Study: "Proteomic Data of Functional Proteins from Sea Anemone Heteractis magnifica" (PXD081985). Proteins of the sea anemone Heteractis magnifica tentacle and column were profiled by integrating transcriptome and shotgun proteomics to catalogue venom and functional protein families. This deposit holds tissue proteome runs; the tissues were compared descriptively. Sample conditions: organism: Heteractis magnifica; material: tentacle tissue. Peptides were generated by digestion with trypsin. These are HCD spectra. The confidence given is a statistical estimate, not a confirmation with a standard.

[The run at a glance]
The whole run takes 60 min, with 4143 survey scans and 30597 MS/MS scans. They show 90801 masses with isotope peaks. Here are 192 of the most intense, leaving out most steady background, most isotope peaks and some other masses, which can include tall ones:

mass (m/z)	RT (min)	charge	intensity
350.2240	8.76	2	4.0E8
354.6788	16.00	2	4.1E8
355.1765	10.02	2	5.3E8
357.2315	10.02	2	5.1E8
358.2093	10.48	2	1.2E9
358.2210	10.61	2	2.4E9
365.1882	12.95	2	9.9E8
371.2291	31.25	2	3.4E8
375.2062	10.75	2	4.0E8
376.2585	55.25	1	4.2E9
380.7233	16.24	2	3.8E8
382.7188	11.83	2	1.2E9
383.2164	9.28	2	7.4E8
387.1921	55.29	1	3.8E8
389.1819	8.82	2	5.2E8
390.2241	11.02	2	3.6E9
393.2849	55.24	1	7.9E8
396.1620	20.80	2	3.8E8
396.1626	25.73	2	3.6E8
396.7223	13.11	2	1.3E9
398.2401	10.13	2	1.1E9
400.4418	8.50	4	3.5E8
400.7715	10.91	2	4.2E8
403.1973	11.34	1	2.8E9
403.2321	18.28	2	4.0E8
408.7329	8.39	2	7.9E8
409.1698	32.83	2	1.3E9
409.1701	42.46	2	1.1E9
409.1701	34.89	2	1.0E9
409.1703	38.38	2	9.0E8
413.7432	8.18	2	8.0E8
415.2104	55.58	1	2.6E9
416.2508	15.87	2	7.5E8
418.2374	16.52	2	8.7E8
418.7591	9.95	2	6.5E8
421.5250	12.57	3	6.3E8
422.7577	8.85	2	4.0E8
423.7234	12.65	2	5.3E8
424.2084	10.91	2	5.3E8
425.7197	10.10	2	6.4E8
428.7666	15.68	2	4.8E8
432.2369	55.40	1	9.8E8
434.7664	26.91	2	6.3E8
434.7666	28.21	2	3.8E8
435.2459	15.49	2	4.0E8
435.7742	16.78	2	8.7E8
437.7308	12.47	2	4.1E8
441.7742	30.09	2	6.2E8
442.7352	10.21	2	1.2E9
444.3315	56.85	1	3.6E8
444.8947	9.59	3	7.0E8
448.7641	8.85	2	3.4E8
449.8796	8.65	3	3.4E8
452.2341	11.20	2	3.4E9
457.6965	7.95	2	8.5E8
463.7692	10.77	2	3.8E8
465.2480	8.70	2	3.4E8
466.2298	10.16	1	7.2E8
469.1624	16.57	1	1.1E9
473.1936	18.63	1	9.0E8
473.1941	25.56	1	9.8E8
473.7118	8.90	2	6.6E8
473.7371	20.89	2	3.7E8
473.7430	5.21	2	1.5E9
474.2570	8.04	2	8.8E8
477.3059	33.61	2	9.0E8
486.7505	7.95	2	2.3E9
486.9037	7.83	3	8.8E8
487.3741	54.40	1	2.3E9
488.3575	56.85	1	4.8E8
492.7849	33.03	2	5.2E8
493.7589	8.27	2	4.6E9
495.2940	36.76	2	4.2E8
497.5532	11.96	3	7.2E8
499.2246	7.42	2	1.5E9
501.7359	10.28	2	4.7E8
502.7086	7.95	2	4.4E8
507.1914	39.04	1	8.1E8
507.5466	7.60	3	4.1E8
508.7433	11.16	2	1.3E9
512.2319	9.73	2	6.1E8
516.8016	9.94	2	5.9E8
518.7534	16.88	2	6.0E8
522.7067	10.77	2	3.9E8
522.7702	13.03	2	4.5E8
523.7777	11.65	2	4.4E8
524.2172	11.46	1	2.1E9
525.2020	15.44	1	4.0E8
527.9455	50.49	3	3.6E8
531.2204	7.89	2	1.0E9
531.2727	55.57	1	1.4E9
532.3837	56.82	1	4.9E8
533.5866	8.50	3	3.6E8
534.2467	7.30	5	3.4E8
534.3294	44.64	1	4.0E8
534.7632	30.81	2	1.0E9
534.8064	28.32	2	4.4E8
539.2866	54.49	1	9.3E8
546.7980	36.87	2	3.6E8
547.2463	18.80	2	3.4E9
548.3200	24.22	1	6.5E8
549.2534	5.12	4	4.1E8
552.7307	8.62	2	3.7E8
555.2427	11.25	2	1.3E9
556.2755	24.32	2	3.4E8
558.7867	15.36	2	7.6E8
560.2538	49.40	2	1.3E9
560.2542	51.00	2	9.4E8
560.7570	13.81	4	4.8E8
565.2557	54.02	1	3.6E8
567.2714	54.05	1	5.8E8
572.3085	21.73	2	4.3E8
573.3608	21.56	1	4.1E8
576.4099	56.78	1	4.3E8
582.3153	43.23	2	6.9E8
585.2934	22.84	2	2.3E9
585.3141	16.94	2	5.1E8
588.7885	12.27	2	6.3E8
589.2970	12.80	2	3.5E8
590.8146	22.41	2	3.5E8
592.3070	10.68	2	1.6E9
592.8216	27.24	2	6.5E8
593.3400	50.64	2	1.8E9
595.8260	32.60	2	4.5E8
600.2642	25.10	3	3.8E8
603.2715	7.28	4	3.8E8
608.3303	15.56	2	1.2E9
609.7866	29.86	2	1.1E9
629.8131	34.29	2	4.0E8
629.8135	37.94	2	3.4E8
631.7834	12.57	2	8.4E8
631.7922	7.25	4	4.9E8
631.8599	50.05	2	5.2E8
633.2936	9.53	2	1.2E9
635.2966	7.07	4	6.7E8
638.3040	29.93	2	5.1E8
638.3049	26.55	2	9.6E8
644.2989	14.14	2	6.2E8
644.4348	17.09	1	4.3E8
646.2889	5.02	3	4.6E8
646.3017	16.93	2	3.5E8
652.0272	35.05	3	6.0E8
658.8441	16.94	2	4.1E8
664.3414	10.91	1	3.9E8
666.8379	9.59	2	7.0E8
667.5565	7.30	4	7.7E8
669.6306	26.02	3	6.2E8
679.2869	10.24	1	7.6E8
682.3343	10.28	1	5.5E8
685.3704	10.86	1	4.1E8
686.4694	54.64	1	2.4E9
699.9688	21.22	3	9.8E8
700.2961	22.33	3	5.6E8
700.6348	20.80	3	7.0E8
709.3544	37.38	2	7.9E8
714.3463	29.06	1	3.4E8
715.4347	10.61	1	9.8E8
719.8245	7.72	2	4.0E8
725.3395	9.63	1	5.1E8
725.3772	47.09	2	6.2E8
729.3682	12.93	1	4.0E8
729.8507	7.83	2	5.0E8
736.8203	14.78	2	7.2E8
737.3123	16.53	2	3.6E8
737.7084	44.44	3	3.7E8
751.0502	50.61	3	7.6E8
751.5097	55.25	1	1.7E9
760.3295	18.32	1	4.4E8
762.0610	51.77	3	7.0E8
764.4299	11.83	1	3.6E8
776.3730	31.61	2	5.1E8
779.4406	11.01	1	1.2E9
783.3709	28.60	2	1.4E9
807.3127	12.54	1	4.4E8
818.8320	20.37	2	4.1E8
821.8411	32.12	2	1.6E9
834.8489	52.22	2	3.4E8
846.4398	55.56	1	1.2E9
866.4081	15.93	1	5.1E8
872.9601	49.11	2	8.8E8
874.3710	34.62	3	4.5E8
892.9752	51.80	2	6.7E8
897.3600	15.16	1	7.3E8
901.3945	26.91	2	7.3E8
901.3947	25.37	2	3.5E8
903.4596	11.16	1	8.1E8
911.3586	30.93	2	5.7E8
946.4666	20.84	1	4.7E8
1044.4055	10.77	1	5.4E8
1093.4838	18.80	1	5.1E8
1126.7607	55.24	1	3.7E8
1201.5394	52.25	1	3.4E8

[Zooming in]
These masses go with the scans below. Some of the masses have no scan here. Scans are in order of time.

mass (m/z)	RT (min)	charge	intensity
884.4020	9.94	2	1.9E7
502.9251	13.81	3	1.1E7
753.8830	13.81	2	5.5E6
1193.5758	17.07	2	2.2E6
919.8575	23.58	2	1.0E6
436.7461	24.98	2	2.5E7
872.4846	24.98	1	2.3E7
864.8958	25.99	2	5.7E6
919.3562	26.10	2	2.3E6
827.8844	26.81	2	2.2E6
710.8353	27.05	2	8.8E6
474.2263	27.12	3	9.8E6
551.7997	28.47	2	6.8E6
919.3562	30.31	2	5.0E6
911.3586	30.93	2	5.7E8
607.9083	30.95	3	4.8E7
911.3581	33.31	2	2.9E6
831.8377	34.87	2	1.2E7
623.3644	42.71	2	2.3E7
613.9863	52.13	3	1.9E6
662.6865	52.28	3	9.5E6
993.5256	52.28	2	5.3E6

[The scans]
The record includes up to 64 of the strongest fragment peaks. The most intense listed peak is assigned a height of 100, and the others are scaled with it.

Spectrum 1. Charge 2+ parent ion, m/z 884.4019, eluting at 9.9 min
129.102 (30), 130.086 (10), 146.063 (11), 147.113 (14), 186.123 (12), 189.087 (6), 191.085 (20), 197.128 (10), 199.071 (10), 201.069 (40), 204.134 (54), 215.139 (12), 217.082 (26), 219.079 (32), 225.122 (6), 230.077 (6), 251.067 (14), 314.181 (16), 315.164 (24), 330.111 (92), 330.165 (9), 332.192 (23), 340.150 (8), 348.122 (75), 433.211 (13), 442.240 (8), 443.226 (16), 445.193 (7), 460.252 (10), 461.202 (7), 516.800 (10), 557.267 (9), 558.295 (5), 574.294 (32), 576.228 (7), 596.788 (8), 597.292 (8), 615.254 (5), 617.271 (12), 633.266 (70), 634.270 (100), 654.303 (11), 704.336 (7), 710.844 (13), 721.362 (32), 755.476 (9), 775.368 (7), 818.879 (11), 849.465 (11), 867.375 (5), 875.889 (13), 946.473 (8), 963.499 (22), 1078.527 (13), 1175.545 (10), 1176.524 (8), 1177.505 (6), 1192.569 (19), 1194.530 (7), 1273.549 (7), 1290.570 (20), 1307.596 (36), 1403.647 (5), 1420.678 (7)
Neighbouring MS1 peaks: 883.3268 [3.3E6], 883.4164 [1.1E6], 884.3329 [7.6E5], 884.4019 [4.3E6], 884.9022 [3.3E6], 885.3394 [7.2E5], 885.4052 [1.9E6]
Peaks accounted for: none
Putative peptide: unassigned

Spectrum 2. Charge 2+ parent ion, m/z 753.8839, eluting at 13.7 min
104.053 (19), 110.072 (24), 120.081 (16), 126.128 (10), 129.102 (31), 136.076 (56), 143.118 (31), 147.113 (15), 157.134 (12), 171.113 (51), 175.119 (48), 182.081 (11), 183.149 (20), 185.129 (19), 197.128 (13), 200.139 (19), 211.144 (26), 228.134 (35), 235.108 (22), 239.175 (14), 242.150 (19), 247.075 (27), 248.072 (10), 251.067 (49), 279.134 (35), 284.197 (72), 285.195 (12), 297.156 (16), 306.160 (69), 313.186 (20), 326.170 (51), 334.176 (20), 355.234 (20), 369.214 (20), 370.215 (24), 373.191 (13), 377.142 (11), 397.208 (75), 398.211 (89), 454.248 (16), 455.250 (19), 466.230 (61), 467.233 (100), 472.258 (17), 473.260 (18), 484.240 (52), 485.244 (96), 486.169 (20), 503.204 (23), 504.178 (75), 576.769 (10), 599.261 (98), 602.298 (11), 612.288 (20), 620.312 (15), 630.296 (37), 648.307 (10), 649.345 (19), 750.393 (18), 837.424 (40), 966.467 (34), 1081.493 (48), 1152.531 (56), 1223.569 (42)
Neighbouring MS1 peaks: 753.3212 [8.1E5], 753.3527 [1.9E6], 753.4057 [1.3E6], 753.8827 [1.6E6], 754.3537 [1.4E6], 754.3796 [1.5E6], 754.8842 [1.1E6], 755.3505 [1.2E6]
Peaks accounted for: 175.119: y1 | 649.345: y6 | 750.393: y7 | 837.424: y8 | 966.467: y9 | 1081.493: y10 | 1152.531: y11 | 576.769: y11++ | 1223.569: y12 | 612.288: y12++ | 171.113: b2 | 284.197: b3 | 355.234: b4 | 143.118: a2 | 104.053: Imm-M
Putative peptide: GLLAADESTGTMGKR
Match confidence: 0.99
Next best: none found

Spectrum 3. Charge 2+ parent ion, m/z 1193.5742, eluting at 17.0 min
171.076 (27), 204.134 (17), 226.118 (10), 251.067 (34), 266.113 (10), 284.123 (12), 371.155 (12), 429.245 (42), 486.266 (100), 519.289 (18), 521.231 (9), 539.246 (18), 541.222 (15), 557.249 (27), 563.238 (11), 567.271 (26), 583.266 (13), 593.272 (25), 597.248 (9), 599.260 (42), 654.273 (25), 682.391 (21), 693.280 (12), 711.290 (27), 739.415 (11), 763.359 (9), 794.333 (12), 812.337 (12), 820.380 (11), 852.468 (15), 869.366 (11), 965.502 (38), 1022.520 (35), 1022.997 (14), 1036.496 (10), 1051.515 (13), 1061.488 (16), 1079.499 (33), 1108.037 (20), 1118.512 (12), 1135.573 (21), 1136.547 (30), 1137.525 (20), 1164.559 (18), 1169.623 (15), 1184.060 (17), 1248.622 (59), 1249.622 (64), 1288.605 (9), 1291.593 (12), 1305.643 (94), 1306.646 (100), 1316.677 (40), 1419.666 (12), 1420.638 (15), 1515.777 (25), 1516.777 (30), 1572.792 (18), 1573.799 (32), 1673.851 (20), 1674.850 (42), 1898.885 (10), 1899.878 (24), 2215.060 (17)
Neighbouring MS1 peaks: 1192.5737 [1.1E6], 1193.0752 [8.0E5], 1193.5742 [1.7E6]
Peaks accounted for: none
Putative peptide: unknown

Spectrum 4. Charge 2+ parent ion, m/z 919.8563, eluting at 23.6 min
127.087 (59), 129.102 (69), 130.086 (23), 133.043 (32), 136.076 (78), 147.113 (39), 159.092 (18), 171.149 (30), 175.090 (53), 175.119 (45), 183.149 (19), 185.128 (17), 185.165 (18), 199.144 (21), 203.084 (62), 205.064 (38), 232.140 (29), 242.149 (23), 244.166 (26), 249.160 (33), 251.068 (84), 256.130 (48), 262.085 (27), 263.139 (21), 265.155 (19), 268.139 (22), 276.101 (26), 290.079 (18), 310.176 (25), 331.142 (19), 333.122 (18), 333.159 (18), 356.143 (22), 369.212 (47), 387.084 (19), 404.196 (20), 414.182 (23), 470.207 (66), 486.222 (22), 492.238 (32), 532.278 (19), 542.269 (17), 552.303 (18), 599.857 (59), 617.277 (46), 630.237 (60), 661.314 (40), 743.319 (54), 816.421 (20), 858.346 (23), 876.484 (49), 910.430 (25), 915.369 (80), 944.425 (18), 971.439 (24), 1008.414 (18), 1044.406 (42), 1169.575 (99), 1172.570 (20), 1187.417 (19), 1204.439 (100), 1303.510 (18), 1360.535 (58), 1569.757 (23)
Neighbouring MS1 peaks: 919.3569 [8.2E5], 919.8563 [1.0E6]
Peaks accounted for: 147.113: y1 | 310.176: y2 | 470.207: y3 | 630.237: y4 | 743.319: y5 | 858.346: y6 | 915.369: y7 | 1044.406: y8 | 1204.439: y9 | 1303.510: y10 | 1360.535: y11 | 203.084: b2 | 331.142: b4 | 129.102: y1-H2O | 130.086: y1-NH3 | 1187.417: y9-NH3 | 414.182: b5-CH4SO | 175.090: a2 | 262.085: internal GM(ox)G | 276.101: internal AGM(ox) | 333.122: internal AGM(ox)G | 133.043: Imm-C(cam) | 136.076: Imm-Y
Putative peptide: AMAGM(ox)GVC(cam)EGDLC(cam)C(cam)YK via the M+1 peak
Match confidence: 0.99
Next best: none found

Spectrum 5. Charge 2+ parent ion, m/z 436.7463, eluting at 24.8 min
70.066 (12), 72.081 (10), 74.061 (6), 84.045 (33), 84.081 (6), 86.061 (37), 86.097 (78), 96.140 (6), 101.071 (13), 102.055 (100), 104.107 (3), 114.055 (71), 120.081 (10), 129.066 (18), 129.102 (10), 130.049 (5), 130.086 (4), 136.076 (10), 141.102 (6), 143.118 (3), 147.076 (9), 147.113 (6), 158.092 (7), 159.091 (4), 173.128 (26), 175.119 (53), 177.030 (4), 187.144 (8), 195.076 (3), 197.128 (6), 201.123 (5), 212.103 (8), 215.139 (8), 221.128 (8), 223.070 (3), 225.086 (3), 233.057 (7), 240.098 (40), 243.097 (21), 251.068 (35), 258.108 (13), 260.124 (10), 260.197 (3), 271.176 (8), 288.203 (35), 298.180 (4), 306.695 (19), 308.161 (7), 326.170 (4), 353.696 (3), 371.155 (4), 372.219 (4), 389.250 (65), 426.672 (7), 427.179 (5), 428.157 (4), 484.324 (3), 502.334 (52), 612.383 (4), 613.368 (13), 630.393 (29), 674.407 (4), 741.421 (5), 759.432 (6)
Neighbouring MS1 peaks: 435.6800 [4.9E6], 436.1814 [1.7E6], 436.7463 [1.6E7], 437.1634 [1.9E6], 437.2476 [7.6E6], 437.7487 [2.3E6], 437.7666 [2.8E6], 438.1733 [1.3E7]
Peaks accounted for: 175.119: y1 | 288.203: y2 | 389.250: y3 | 502.334: y4 | 630.393: y5 | 759.432: y6 | 114.055: b1 | 243.097: b2 | 371.155: b3 | 158.092: y1-NH3 | 271.176: y2-NH3 | 484.324: y4-H2O | 612.383: y5-H2O | 613.368: y5-NH3 | 306.695: y5-H2O++ | 741.421: y6-H2O | 225.086: b2-H2O | 86.061: a1 | 187.144: internal LT-CO | 197.128: internal LT-H2O | 215.139: internal LT | 240.098: internal EQ-H2O | 258.108: internal EQ | 74.061: Imm-T | 84.045: Imm-E-H2O | 86.097: Imm-L/I | 101.071: Imm-Q | 102.055: Imm-E
Putative peptide: (ac)-AEQLTLR
Match confidence: 0.95
Next best: none found

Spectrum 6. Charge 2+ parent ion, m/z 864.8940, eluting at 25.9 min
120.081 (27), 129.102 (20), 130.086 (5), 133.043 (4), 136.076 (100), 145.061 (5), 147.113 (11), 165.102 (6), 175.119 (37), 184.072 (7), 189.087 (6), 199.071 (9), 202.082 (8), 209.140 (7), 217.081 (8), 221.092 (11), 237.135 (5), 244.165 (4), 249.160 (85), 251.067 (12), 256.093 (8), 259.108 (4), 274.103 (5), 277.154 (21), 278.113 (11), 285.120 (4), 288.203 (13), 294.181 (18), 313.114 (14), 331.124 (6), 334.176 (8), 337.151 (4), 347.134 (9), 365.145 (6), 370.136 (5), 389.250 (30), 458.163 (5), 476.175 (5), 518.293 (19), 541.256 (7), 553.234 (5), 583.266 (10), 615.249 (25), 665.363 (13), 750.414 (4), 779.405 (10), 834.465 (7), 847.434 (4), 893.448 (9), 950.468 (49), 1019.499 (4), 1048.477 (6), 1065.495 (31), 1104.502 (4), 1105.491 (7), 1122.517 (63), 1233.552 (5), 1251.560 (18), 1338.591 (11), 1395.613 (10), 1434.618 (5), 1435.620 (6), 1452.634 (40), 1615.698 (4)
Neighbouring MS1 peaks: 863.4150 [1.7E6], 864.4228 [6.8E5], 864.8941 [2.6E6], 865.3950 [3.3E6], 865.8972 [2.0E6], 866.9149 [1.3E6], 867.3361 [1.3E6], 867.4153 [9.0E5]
Peaks accounted for: 175.119: y1 | 288.203: y2 | 389.250: y3 | 518.293: y4 | 665.363: y5 | 779.405: y6 | 893.448: y7 | 950.468: y8 | 1338.591: y12 | 1395.613: y13 | 1452.634: y14 | 1615.698: y15 | 277.154: b2 | 334.176: b3 | 1104.502: y10-NH3 | 1434.618: y14-H2O | 249.160: a2 | 221.092: internal YG | 278.113: internal YGG | 120.081: Imm-F | 133.043: Imm-C(cam) | 136.076: Imm-Y | 1435.620: y14-H2O iso1
Putative peptide: IYGGC(cam)GGNGNNFETLR
Match confidence: 0.99
Next best: none found

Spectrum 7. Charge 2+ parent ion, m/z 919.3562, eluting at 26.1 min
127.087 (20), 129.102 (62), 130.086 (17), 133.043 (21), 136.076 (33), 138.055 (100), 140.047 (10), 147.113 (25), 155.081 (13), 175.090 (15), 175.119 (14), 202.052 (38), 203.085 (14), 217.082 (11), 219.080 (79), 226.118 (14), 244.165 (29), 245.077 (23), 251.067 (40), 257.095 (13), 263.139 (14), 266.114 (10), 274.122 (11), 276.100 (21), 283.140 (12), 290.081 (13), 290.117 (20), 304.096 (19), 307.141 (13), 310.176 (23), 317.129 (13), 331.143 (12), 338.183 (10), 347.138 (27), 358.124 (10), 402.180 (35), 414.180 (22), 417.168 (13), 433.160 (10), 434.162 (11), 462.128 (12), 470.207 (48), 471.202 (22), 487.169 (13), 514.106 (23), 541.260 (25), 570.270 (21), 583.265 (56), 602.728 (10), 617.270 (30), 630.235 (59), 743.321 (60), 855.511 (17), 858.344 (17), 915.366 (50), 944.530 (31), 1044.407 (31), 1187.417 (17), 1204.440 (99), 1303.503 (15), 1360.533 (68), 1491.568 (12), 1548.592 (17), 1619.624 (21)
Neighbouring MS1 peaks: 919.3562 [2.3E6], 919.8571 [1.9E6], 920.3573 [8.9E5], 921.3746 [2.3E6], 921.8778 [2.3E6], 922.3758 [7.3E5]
Peaks accounted for: 147.113: y1 | 310.176: y2 | 470.207: y3 | 630.235: y4 | 743.321: y5 | 858.344: y6 | 915.366: y7 | 1044.407: y8 | 1204.440: y9 | 602.728: y9++ | 1303.503: y10 | 1360.533: y11 | 1491.568: y12 | 1548.592: y13 | 1619.624: y14 | 219.080: b2 | 290.117: b3 | 347.138: b4 | 129.102: y1-H2O | 130.086: y1-NH3 | 1187.417: y9-NH3 | 155.081: b2-CH4SO | 226.118: b3-CH4SO | 283.140: b4-CH4SO | 414.180: b5-CH4SO | 471.202: b6-CH4SO | 570.270: b7-CH4SO | 274.122: internal LC(cam) | 276.100: internal M(ox)AG | 290.081: internal C(cam)E | 317.129: internal GVC(cam) | 462.128: internal C(cam)EGD | 133.043: Imm-C(cam) | 136.076: Imm-Y
Putative peptide: AM(ox)AGMGVC(cam)EGDLC(cam)C(cam)YK
Match confidence: 0.99
Next best: none found

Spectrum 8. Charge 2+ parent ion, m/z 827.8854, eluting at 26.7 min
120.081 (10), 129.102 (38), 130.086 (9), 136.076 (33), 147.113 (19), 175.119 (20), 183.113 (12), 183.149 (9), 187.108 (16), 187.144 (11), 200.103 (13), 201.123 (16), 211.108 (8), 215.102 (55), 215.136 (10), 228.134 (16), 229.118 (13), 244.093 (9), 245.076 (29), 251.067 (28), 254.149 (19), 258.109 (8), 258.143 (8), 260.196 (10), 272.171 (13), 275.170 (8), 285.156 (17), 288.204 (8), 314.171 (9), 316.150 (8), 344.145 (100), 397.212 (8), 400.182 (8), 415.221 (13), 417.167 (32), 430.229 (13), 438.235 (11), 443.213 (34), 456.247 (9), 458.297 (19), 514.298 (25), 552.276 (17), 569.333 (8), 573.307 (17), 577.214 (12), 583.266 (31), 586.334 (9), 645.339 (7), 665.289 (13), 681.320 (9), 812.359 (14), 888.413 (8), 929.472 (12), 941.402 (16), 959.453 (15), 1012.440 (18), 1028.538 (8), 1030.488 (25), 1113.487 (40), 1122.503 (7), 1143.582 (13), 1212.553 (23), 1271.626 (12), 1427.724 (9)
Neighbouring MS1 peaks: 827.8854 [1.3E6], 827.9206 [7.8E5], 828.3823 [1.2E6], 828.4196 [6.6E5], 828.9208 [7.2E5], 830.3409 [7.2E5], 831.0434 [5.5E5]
Peaks accounted for: 147.113: y1 | 275.170: y2 | 438.235: y3 | 552.276: y4 | 681.320: y5 | 812.359: y6 | 941.402: y7 | 1012.440: y8 | 1113.487: y9 | 1212.553: y10 | 215.102: b2 | 344.145: b3 | 443.213: b4 | 129.102: y1-H2O | 130.086: y1-NH3 | 258.143: y2-NH3 | 187.108: a2 | 316.150: a3 | 415.221: a4 | 183.113: internal VT-H2O | 201.123: internal VT | 211.108: internal EV-H2O | 229.118: internal EV | 244.093: internal EN | 245.076: internal DE | 136.076: Imm-Y
Putative peptide: VDEVVTAEMENYQK
Match confidence: 0.99
Next best: none found

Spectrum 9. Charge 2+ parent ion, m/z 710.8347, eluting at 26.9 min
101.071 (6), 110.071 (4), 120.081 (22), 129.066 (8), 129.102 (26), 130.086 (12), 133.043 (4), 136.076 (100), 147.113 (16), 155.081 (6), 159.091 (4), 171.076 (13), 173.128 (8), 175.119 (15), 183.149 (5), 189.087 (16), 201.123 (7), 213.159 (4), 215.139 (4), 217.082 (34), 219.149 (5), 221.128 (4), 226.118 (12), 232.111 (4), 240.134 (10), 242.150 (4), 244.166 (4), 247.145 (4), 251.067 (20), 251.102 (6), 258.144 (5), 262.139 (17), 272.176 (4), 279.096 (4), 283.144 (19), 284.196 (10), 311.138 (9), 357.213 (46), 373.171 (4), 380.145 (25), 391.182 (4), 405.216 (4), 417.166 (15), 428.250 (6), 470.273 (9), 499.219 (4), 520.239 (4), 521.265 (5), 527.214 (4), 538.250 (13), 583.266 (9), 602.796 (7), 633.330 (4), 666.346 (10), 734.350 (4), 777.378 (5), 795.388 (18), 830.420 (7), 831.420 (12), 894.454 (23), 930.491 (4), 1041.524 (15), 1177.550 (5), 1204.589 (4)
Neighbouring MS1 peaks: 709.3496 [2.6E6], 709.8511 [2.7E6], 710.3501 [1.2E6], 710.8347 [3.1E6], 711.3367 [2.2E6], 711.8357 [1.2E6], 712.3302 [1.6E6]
Peaks accounted for: 147.113: y1 | 262.139: y2 | 391.182: y3 | 538.250: y4 | 666.346: y5 | 795.388: y6 | 894.454: y7 | 1041.524: y8 | 521.265: y8++ | 1204.589: y9 | 602.796: y9++ | 217.082: b2 | 380.145: b3 | 527.214: b4 | 129.102: y1-H2O | 130.086: y1-NH3 | 373.171: y3-H2O | 520.239: y4-H2O | 777.378: y6-H2O | 189.087: a2 | 499.219: a4 | 219.149: internal FV-CO | 240.134: internal EK-H2O | 247.145: internal FV | 251.102: internal DY-CO | 258.144: internal EK | 279.096: internal DY | 283.144: internal YF-CO | 311.138: internal YF | 357.213: internal VEK | 405.216: internal EKF | 120.081: Imm-F | 136.076: Imm-Y
Putative peptide: TDYFVEKFEDK
Match confidence: 0.99
Next best: none found

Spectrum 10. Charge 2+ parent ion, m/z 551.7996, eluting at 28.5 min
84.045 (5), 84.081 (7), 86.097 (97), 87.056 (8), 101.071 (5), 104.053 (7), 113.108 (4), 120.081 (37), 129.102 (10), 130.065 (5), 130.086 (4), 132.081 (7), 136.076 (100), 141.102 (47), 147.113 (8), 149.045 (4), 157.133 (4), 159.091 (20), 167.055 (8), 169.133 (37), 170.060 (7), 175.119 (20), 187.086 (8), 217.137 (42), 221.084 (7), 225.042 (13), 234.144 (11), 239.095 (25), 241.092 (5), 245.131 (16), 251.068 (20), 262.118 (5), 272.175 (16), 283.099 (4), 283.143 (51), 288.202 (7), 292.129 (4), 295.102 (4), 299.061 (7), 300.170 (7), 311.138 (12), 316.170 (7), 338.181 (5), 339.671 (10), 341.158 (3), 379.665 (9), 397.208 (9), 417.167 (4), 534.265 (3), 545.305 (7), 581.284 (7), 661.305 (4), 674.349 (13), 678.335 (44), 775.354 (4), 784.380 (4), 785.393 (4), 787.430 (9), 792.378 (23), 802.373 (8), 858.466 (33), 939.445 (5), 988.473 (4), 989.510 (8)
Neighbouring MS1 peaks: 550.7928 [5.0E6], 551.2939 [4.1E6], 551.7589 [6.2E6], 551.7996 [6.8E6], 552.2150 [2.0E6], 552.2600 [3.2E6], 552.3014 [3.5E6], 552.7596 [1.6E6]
Peaks accounted for: 175.119: y1 | 288.202: y2 | 545.305: y4 | 674.349: y5 | 787.430: y6 | 858.466: y7 | 989.510: y8 | 245.131: b2 | 316.170: b3 | 217.137: a2 | 84.045: Imm-E-H2O | 86.097: Imm-L/I | 101.071: Imm-Q | 104.053: Imm-M
Putative peptide: IMALEQELR
Match confidence: 0.99
Next best: none found

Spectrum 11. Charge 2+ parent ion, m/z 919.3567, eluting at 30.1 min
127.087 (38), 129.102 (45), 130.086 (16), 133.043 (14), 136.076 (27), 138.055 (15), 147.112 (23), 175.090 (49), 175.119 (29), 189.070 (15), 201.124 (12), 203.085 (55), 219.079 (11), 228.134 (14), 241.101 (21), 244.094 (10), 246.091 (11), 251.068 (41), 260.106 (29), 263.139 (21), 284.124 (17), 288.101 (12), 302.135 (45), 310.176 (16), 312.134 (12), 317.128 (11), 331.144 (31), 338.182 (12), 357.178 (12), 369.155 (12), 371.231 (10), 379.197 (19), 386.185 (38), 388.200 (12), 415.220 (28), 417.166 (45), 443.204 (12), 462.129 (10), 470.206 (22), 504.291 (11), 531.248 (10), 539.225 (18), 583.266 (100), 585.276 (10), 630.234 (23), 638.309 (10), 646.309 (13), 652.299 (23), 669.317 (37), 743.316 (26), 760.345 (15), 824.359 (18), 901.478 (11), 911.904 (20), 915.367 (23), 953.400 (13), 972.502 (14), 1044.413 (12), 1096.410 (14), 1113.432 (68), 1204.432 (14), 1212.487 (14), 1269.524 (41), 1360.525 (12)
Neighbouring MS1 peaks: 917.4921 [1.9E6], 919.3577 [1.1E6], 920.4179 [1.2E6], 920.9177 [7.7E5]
Same precursor as scan 7, but 4 min later. A modification may sit on another residue here, which would move the fragments between the two sites. Shared peaks include scan 7's y2, y3, y4, y5, y7, y8, y9 and y11.
Peaks accounted for: 147.112: y1 | 310.176: y2 | 470.206: y3 | 630.234: y4 | 743.316: y5 | 915.367: y7 | 1044.413: y8 | 1204.432: y9 | 1360.525: y11 | 203.085: b2 | 331.144: b4 | 129.102: y1-H2O | 130.086: y1-NH3 | 175.090: a2 | 260.106: internal MAG | 317.128: internal GVC(cam) | 462.129: internal C(cam)EGD | 133.043: Imm-C(cam) | 136.076: Imm-Y
Putative peptide: AMAGM(ox)GVC(cam)EGDLC(cam)C(cam)YK
Match confidence: 0.98
Next best: none found

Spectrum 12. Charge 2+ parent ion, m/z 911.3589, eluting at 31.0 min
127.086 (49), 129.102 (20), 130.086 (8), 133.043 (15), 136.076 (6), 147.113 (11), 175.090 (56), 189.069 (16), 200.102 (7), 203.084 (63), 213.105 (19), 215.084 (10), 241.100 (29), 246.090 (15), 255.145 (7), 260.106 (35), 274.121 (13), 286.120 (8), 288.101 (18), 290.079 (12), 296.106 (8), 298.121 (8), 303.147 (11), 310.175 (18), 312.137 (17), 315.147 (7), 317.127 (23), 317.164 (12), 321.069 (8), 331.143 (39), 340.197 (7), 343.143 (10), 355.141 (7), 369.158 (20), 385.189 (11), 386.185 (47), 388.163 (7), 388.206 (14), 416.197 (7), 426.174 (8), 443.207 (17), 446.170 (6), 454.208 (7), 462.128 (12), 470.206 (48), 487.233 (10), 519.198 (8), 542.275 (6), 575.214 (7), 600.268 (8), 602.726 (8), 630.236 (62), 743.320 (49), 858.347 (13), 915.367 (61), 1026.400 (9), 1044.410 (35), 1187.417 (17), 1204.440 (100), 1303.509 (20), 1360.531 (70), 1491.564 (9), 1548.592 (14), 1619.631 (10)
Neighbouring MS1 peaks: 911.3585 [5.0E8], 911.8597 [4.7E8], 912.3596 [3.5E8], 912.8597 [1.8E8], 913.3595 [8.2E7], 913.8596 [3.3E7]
Relative to scan 7, the neutral mass is about 15.99 Da lighter. Recurring here: that scan's y8, y9, y9++, y10, y11, y12, y13 and y14. Moved by the same mass: scan 7's b2 to 203.084, b3 to 274.121, b4 to 331.143.
Peaks accounted for: 147.113: y1 | 310.175: y2 | 470.206: y3 | 630.236: y4 | 743.320: y5 | 858.347: y6 | 915.367: y7 | 1044.410: y8 | 1204.440: y9 | 602.726: y9++ | 1303.509: y10 | 1360.531: y11 | 1491.564: y12 | 1548.592: y13 | 1619.631: y14 | 203.084: b2 | 274.121: b3 | 331.143: b4 | 129.102: y1-H2O | 130.086: y1-NH3 | 1026.400: y8-H2O | 1187.417: y9-NH3 | 600.268: b7-H2O | 175.090: a2 | 303.147: a4 | 189.069: internal GM | 246.090: internal GMG | 260.106: internal VC(cam) | 290.079: internal C(cam)E | 317.127: internal GVC(cam) | 321.069: internal C(cam)C(cam) | 446.170: internal GVC(cam)E | 462.128: internal C(cam)EGD | 133.043: Imm-C(cam) | 136.076: Imm-Y
Putative peptide: AMAGMGVC(cam)EGDLC(cam)C(cam)YK
Match confidence: 0.99
Next best: none found

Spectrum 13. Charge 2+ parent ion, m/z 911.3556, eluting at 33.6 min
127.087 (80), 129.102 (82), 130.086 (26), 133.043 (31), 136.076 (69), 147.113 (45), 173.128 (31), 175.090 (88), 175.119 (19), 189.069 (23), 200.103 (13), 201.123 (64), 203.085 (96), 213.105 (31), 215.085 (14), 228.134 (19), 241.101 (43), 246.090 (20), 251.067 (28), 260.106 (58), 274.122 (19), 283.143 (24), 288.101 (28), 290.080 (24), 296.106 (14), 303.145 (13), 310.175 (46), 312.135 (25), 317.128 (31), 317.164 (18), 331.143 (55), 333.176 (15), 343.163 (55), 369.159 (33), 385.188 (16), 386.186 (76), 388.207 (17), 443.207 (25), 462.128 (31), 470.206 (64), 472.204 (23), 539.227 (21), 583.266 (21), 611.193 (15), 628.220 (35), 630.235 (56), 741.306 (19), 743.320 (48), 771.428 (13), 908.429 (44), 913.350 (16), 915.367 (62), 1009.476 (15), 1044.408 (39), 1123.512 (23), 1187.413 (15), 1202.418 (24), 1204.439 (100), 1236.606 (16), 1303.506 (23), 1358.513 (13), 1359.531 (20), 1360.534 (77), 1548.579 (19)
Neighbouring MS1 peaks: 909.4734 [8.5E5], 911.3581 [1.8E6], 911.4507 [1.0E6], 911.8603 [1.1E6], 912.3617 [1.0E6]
The same precursor as scan 12, but 3 min later. Shared peaks include scan 12's y4, y5, y7, y8, y9, y10, y11 and y13.
Peaks accounted for: 147.113: y1 | 310.175: y2 | 470.206: y3 | 630.235: y4 | 743.320: y5 | 915.367: y7 | 1044.408: y8 | 1204.439: y9 | 1303.506: y10 | 1360.534: y11 | 1548.579: y13 | 203.085: b2 | 274.122: b3 | 331.143: b4 | 129.102: y1-H2O | 130.086: y1-NH3 | 1187.413: y9-NH3 | 175.090: a2 | 189.069: internal GM | 246.090: internal GMG | 260.106: internal VC(cam) | 290.080: internal C(cam)E | 317.128: internal GVC(cam) | 462.128: internal C(cam)EGD | 133.043: Imm-C(cam) | 136.076: Imm-Y
Putative peptide: AMAGMGVC(cam)EGDLC(cam)C(cam)YK
Match confidence: 0.99
Next best: none found

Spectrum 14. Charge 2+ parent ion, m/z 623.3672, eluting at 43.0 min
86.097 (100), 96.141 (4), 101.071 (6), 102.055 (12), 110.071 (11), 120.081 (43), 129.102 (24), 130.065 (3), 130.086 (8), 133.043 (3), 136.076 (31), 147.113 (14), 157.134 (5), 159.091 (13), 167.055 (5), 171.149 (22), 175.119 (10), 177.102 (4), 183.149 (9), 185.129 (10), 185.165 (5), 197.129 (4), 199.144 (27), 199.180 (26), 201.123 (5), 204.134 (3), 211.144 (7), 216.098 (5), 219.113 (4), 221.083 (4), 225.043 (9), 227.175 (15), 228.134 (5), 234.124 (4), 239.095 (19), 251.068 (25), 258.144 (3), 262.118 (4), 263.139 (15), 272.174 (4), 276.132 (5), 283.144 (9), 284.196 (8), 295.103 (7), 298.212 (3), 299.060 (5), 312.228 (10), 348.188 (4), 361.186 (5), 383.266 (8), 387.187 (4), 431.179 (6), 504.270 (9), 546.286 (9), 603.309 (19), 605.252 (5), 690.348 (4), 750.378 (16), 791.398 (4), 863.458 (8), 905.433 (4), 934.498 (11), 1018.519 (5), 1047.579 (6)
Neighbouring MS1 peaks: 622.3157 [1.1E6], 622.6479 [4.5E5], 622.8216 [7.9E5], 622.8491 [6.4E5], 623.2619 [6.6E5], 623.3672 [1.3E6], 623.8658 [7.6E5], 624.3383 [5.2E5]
Peaks accounted for: 147.113: y1 | 204.134: y2 | 348.188: y4 | 546.286: y6 | 603.309: y7 | 750.378: y8 | 863.458: y9 | 934.498: y10 | 1047.579: y11 | 199.144: b2 | 312.228: b3 | 383.266: b4 | 129.102: y1-H2O | 130.086: y1-NH3 | 171.149: a2 | 157.134: internal IA-CO | 185.129: internal IA | 284.196: internal VIA | 298.212: internal IAL | 86.097: Imm-L/I | 120.081: Imm-F
Putative peptide: VVIALFGPTGSGK
Match confidence: 0.99
Next best: none found

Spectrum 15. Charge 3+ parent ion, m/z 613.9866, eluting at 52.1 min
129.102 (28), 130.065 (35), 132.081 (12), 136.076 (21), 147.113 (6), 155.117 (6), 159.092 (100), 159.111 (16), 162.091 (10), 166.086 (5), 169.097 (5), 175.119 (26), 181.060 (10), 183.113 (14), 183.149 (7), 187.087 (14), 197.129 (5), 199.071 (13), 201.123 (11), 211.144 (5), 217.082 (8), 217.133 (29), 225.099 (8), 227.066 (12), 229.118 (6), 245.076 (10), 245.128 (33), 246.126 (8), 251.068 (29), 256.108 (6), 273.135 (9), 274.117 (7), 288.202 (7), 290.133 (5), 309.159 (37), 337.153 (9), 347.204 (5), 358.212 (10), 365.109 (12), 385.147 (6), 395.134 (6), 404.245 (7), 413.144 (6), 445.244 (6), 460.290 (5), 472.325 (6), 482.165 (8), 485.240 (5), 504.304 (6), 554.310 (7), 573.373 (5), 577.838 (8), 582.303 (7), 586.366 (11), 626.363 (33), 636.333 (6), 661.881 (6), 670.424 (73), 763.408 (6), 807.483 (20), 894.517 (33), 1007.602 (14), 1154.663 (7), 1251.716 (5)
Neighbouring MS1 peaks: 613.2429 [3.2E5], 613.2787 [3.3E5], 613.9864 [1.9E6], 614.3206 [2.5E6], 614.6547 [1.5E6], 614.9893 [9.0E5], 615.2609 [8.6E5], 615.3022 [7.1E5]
Peaks accounted for: 175.119: y1 | 347.204: y3 | 460.290: y4 | 573.373: y5 | 670.424: y6 | 807.483: y7 | 404.245: y7++ | 894.517: y8 | 1007.602: y9 | 504.304: y9++ | 1154.663: y10 | 577.838: y10++ | 1251.716: y11 | 626.363: y11++ | 661.881: y12++ | 245.076: b2 | 227.066: b2-H2O | 413.144: b3-H2O | 217.082: a2 | 169.097: internal AP | 183.113: internal LS-H2O | 183.149: internal PL-CO | 201.123: internal LS | 211.144: internal PL | 217.133: internal PF-CO | 225.099: internal SH | 245.128: internal PF | 246.126: internal WS-CO | 256.108: internal WS-H2O | 274.117: internal WS | 358.212: internal PFL | 445.244: internal PFLS | 582.303: internal PFLSH | 159.092: Imm-W
Putative peptide: EDWSAPFLSHPLLATR
Match confidence: 0.99
Next best: none found

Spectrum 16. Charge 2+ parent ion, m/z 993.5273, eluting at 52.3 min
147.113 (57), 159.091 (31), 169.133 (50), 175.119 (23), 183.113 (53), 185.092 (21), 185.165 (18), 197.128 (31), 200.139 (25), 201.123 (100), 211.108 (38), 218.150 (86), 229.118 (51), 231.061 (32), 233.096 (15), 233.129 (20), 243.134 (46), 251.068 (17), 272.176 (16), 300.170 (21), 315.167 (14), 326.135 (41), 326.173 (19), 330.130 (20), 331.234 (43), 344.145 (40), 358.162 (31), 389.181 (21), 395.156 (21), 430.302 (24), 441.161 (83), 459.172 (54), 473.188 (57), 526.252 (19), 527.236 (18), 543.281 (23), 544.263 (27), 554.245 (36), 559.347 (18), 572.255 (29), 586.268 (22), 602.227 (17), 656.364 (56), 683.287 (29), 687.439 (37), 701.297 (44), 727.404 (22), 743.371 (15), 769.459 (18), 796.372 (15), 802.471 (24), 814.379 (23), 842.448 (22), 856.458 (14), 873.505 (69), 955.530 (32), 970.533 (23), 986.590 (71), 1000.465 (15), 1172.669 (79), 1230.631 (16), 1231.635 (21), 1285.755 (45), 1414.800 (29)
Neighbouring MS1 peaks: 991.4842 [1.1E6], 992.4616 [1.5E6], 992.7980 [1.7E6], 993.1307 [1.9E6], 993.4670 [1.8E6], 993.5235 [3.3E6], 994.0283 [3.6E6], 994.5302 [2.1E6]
Peaks accounted for: 147.113: y1 | 218.150: y2 | 331.234: y3 | 430.302: y4 | 559.347: y5 | 687.439: y6 | 802.471: y7 | 873.505: y8 | 986.590: y9 | 1172.669: y10 | 1285.755: y11 | 1414.800: y12 | 229.118: b2 | 344.145: b3 | 459.172: b4 | 572.255: b5 | 701.297: b6 | 814.379: b7 | 1000.465: b8 | 200.139: y2-H2O | 211.108: b2-H2O | 326.135: b3-H2O | 441.161: b4-H2O | 554.245: b5-H2O | 683.287: b6-H2O | 796.372: b7-H2O | 201.123: a2 | 544.263: a5 | 231.061: internal DD | 243.134: internal LE | 272.176: internal LW-CO | 300.170: internal LW | 315.167: internal ADK | 330.130: internal VDD | 358.162: internal DLE | 473.188: internal DDLE | 159.091: Imm-W
Putative peptide: EVDDLELWIADKEVIAK
Match confidence: 0.99
Next best: none found

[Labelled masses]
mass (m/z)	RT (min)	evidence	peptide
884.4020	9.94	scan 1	no label
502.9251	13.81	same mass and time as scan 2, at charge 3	GLLAADESTGTMGKR
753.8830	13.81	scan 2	GLLAADESTGTMGKR
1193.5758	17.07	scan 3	no label
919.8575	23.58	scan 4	AMAGM(ox)GVC(cam)EGDLC(cam)C(cam)YK via the M+1 peak
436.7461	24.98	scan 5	(ac)-AEQLTLR
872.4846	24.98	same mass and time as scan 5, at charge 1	(ac)-AEQLTLR
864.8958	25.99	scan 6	IYGGC(cam)GGNGNNFETLR
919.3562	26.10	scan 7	AM(ox)AGMGVC(cam)EGDLC(cam)C(cam)YK
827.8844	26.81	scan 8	VDEVVTAEMENYQK
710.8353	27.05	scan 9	TDYFVEKFEDK
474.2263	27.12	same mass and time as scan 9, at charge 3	TDYFVEKFEDK
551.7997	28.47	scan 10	IMALEQELR
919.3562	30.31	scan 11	AMAGM(ox)GVC(cam)EGDLC(cam)C(cam)YK
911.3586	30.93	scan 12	AMAGMGVC(cam)EGDLC(cam)C(cam)YK
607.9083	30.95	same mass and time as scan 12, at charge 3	AMAGMGVC(cam)EGDLC(cam)C(cam)YK
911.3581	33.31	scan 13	AMAGMGVC(cam)EGDLC(cam)C(cam)YK
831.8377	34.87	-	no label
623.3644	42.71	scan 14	VVIALFGPTGSGK
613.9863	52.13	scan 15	EDWSAPFLSHPLLATR
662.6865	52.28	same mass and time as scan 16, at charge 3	EVDDLELWIADKEVIAK
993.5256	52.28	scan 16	EVDDLELWIADKEVIAK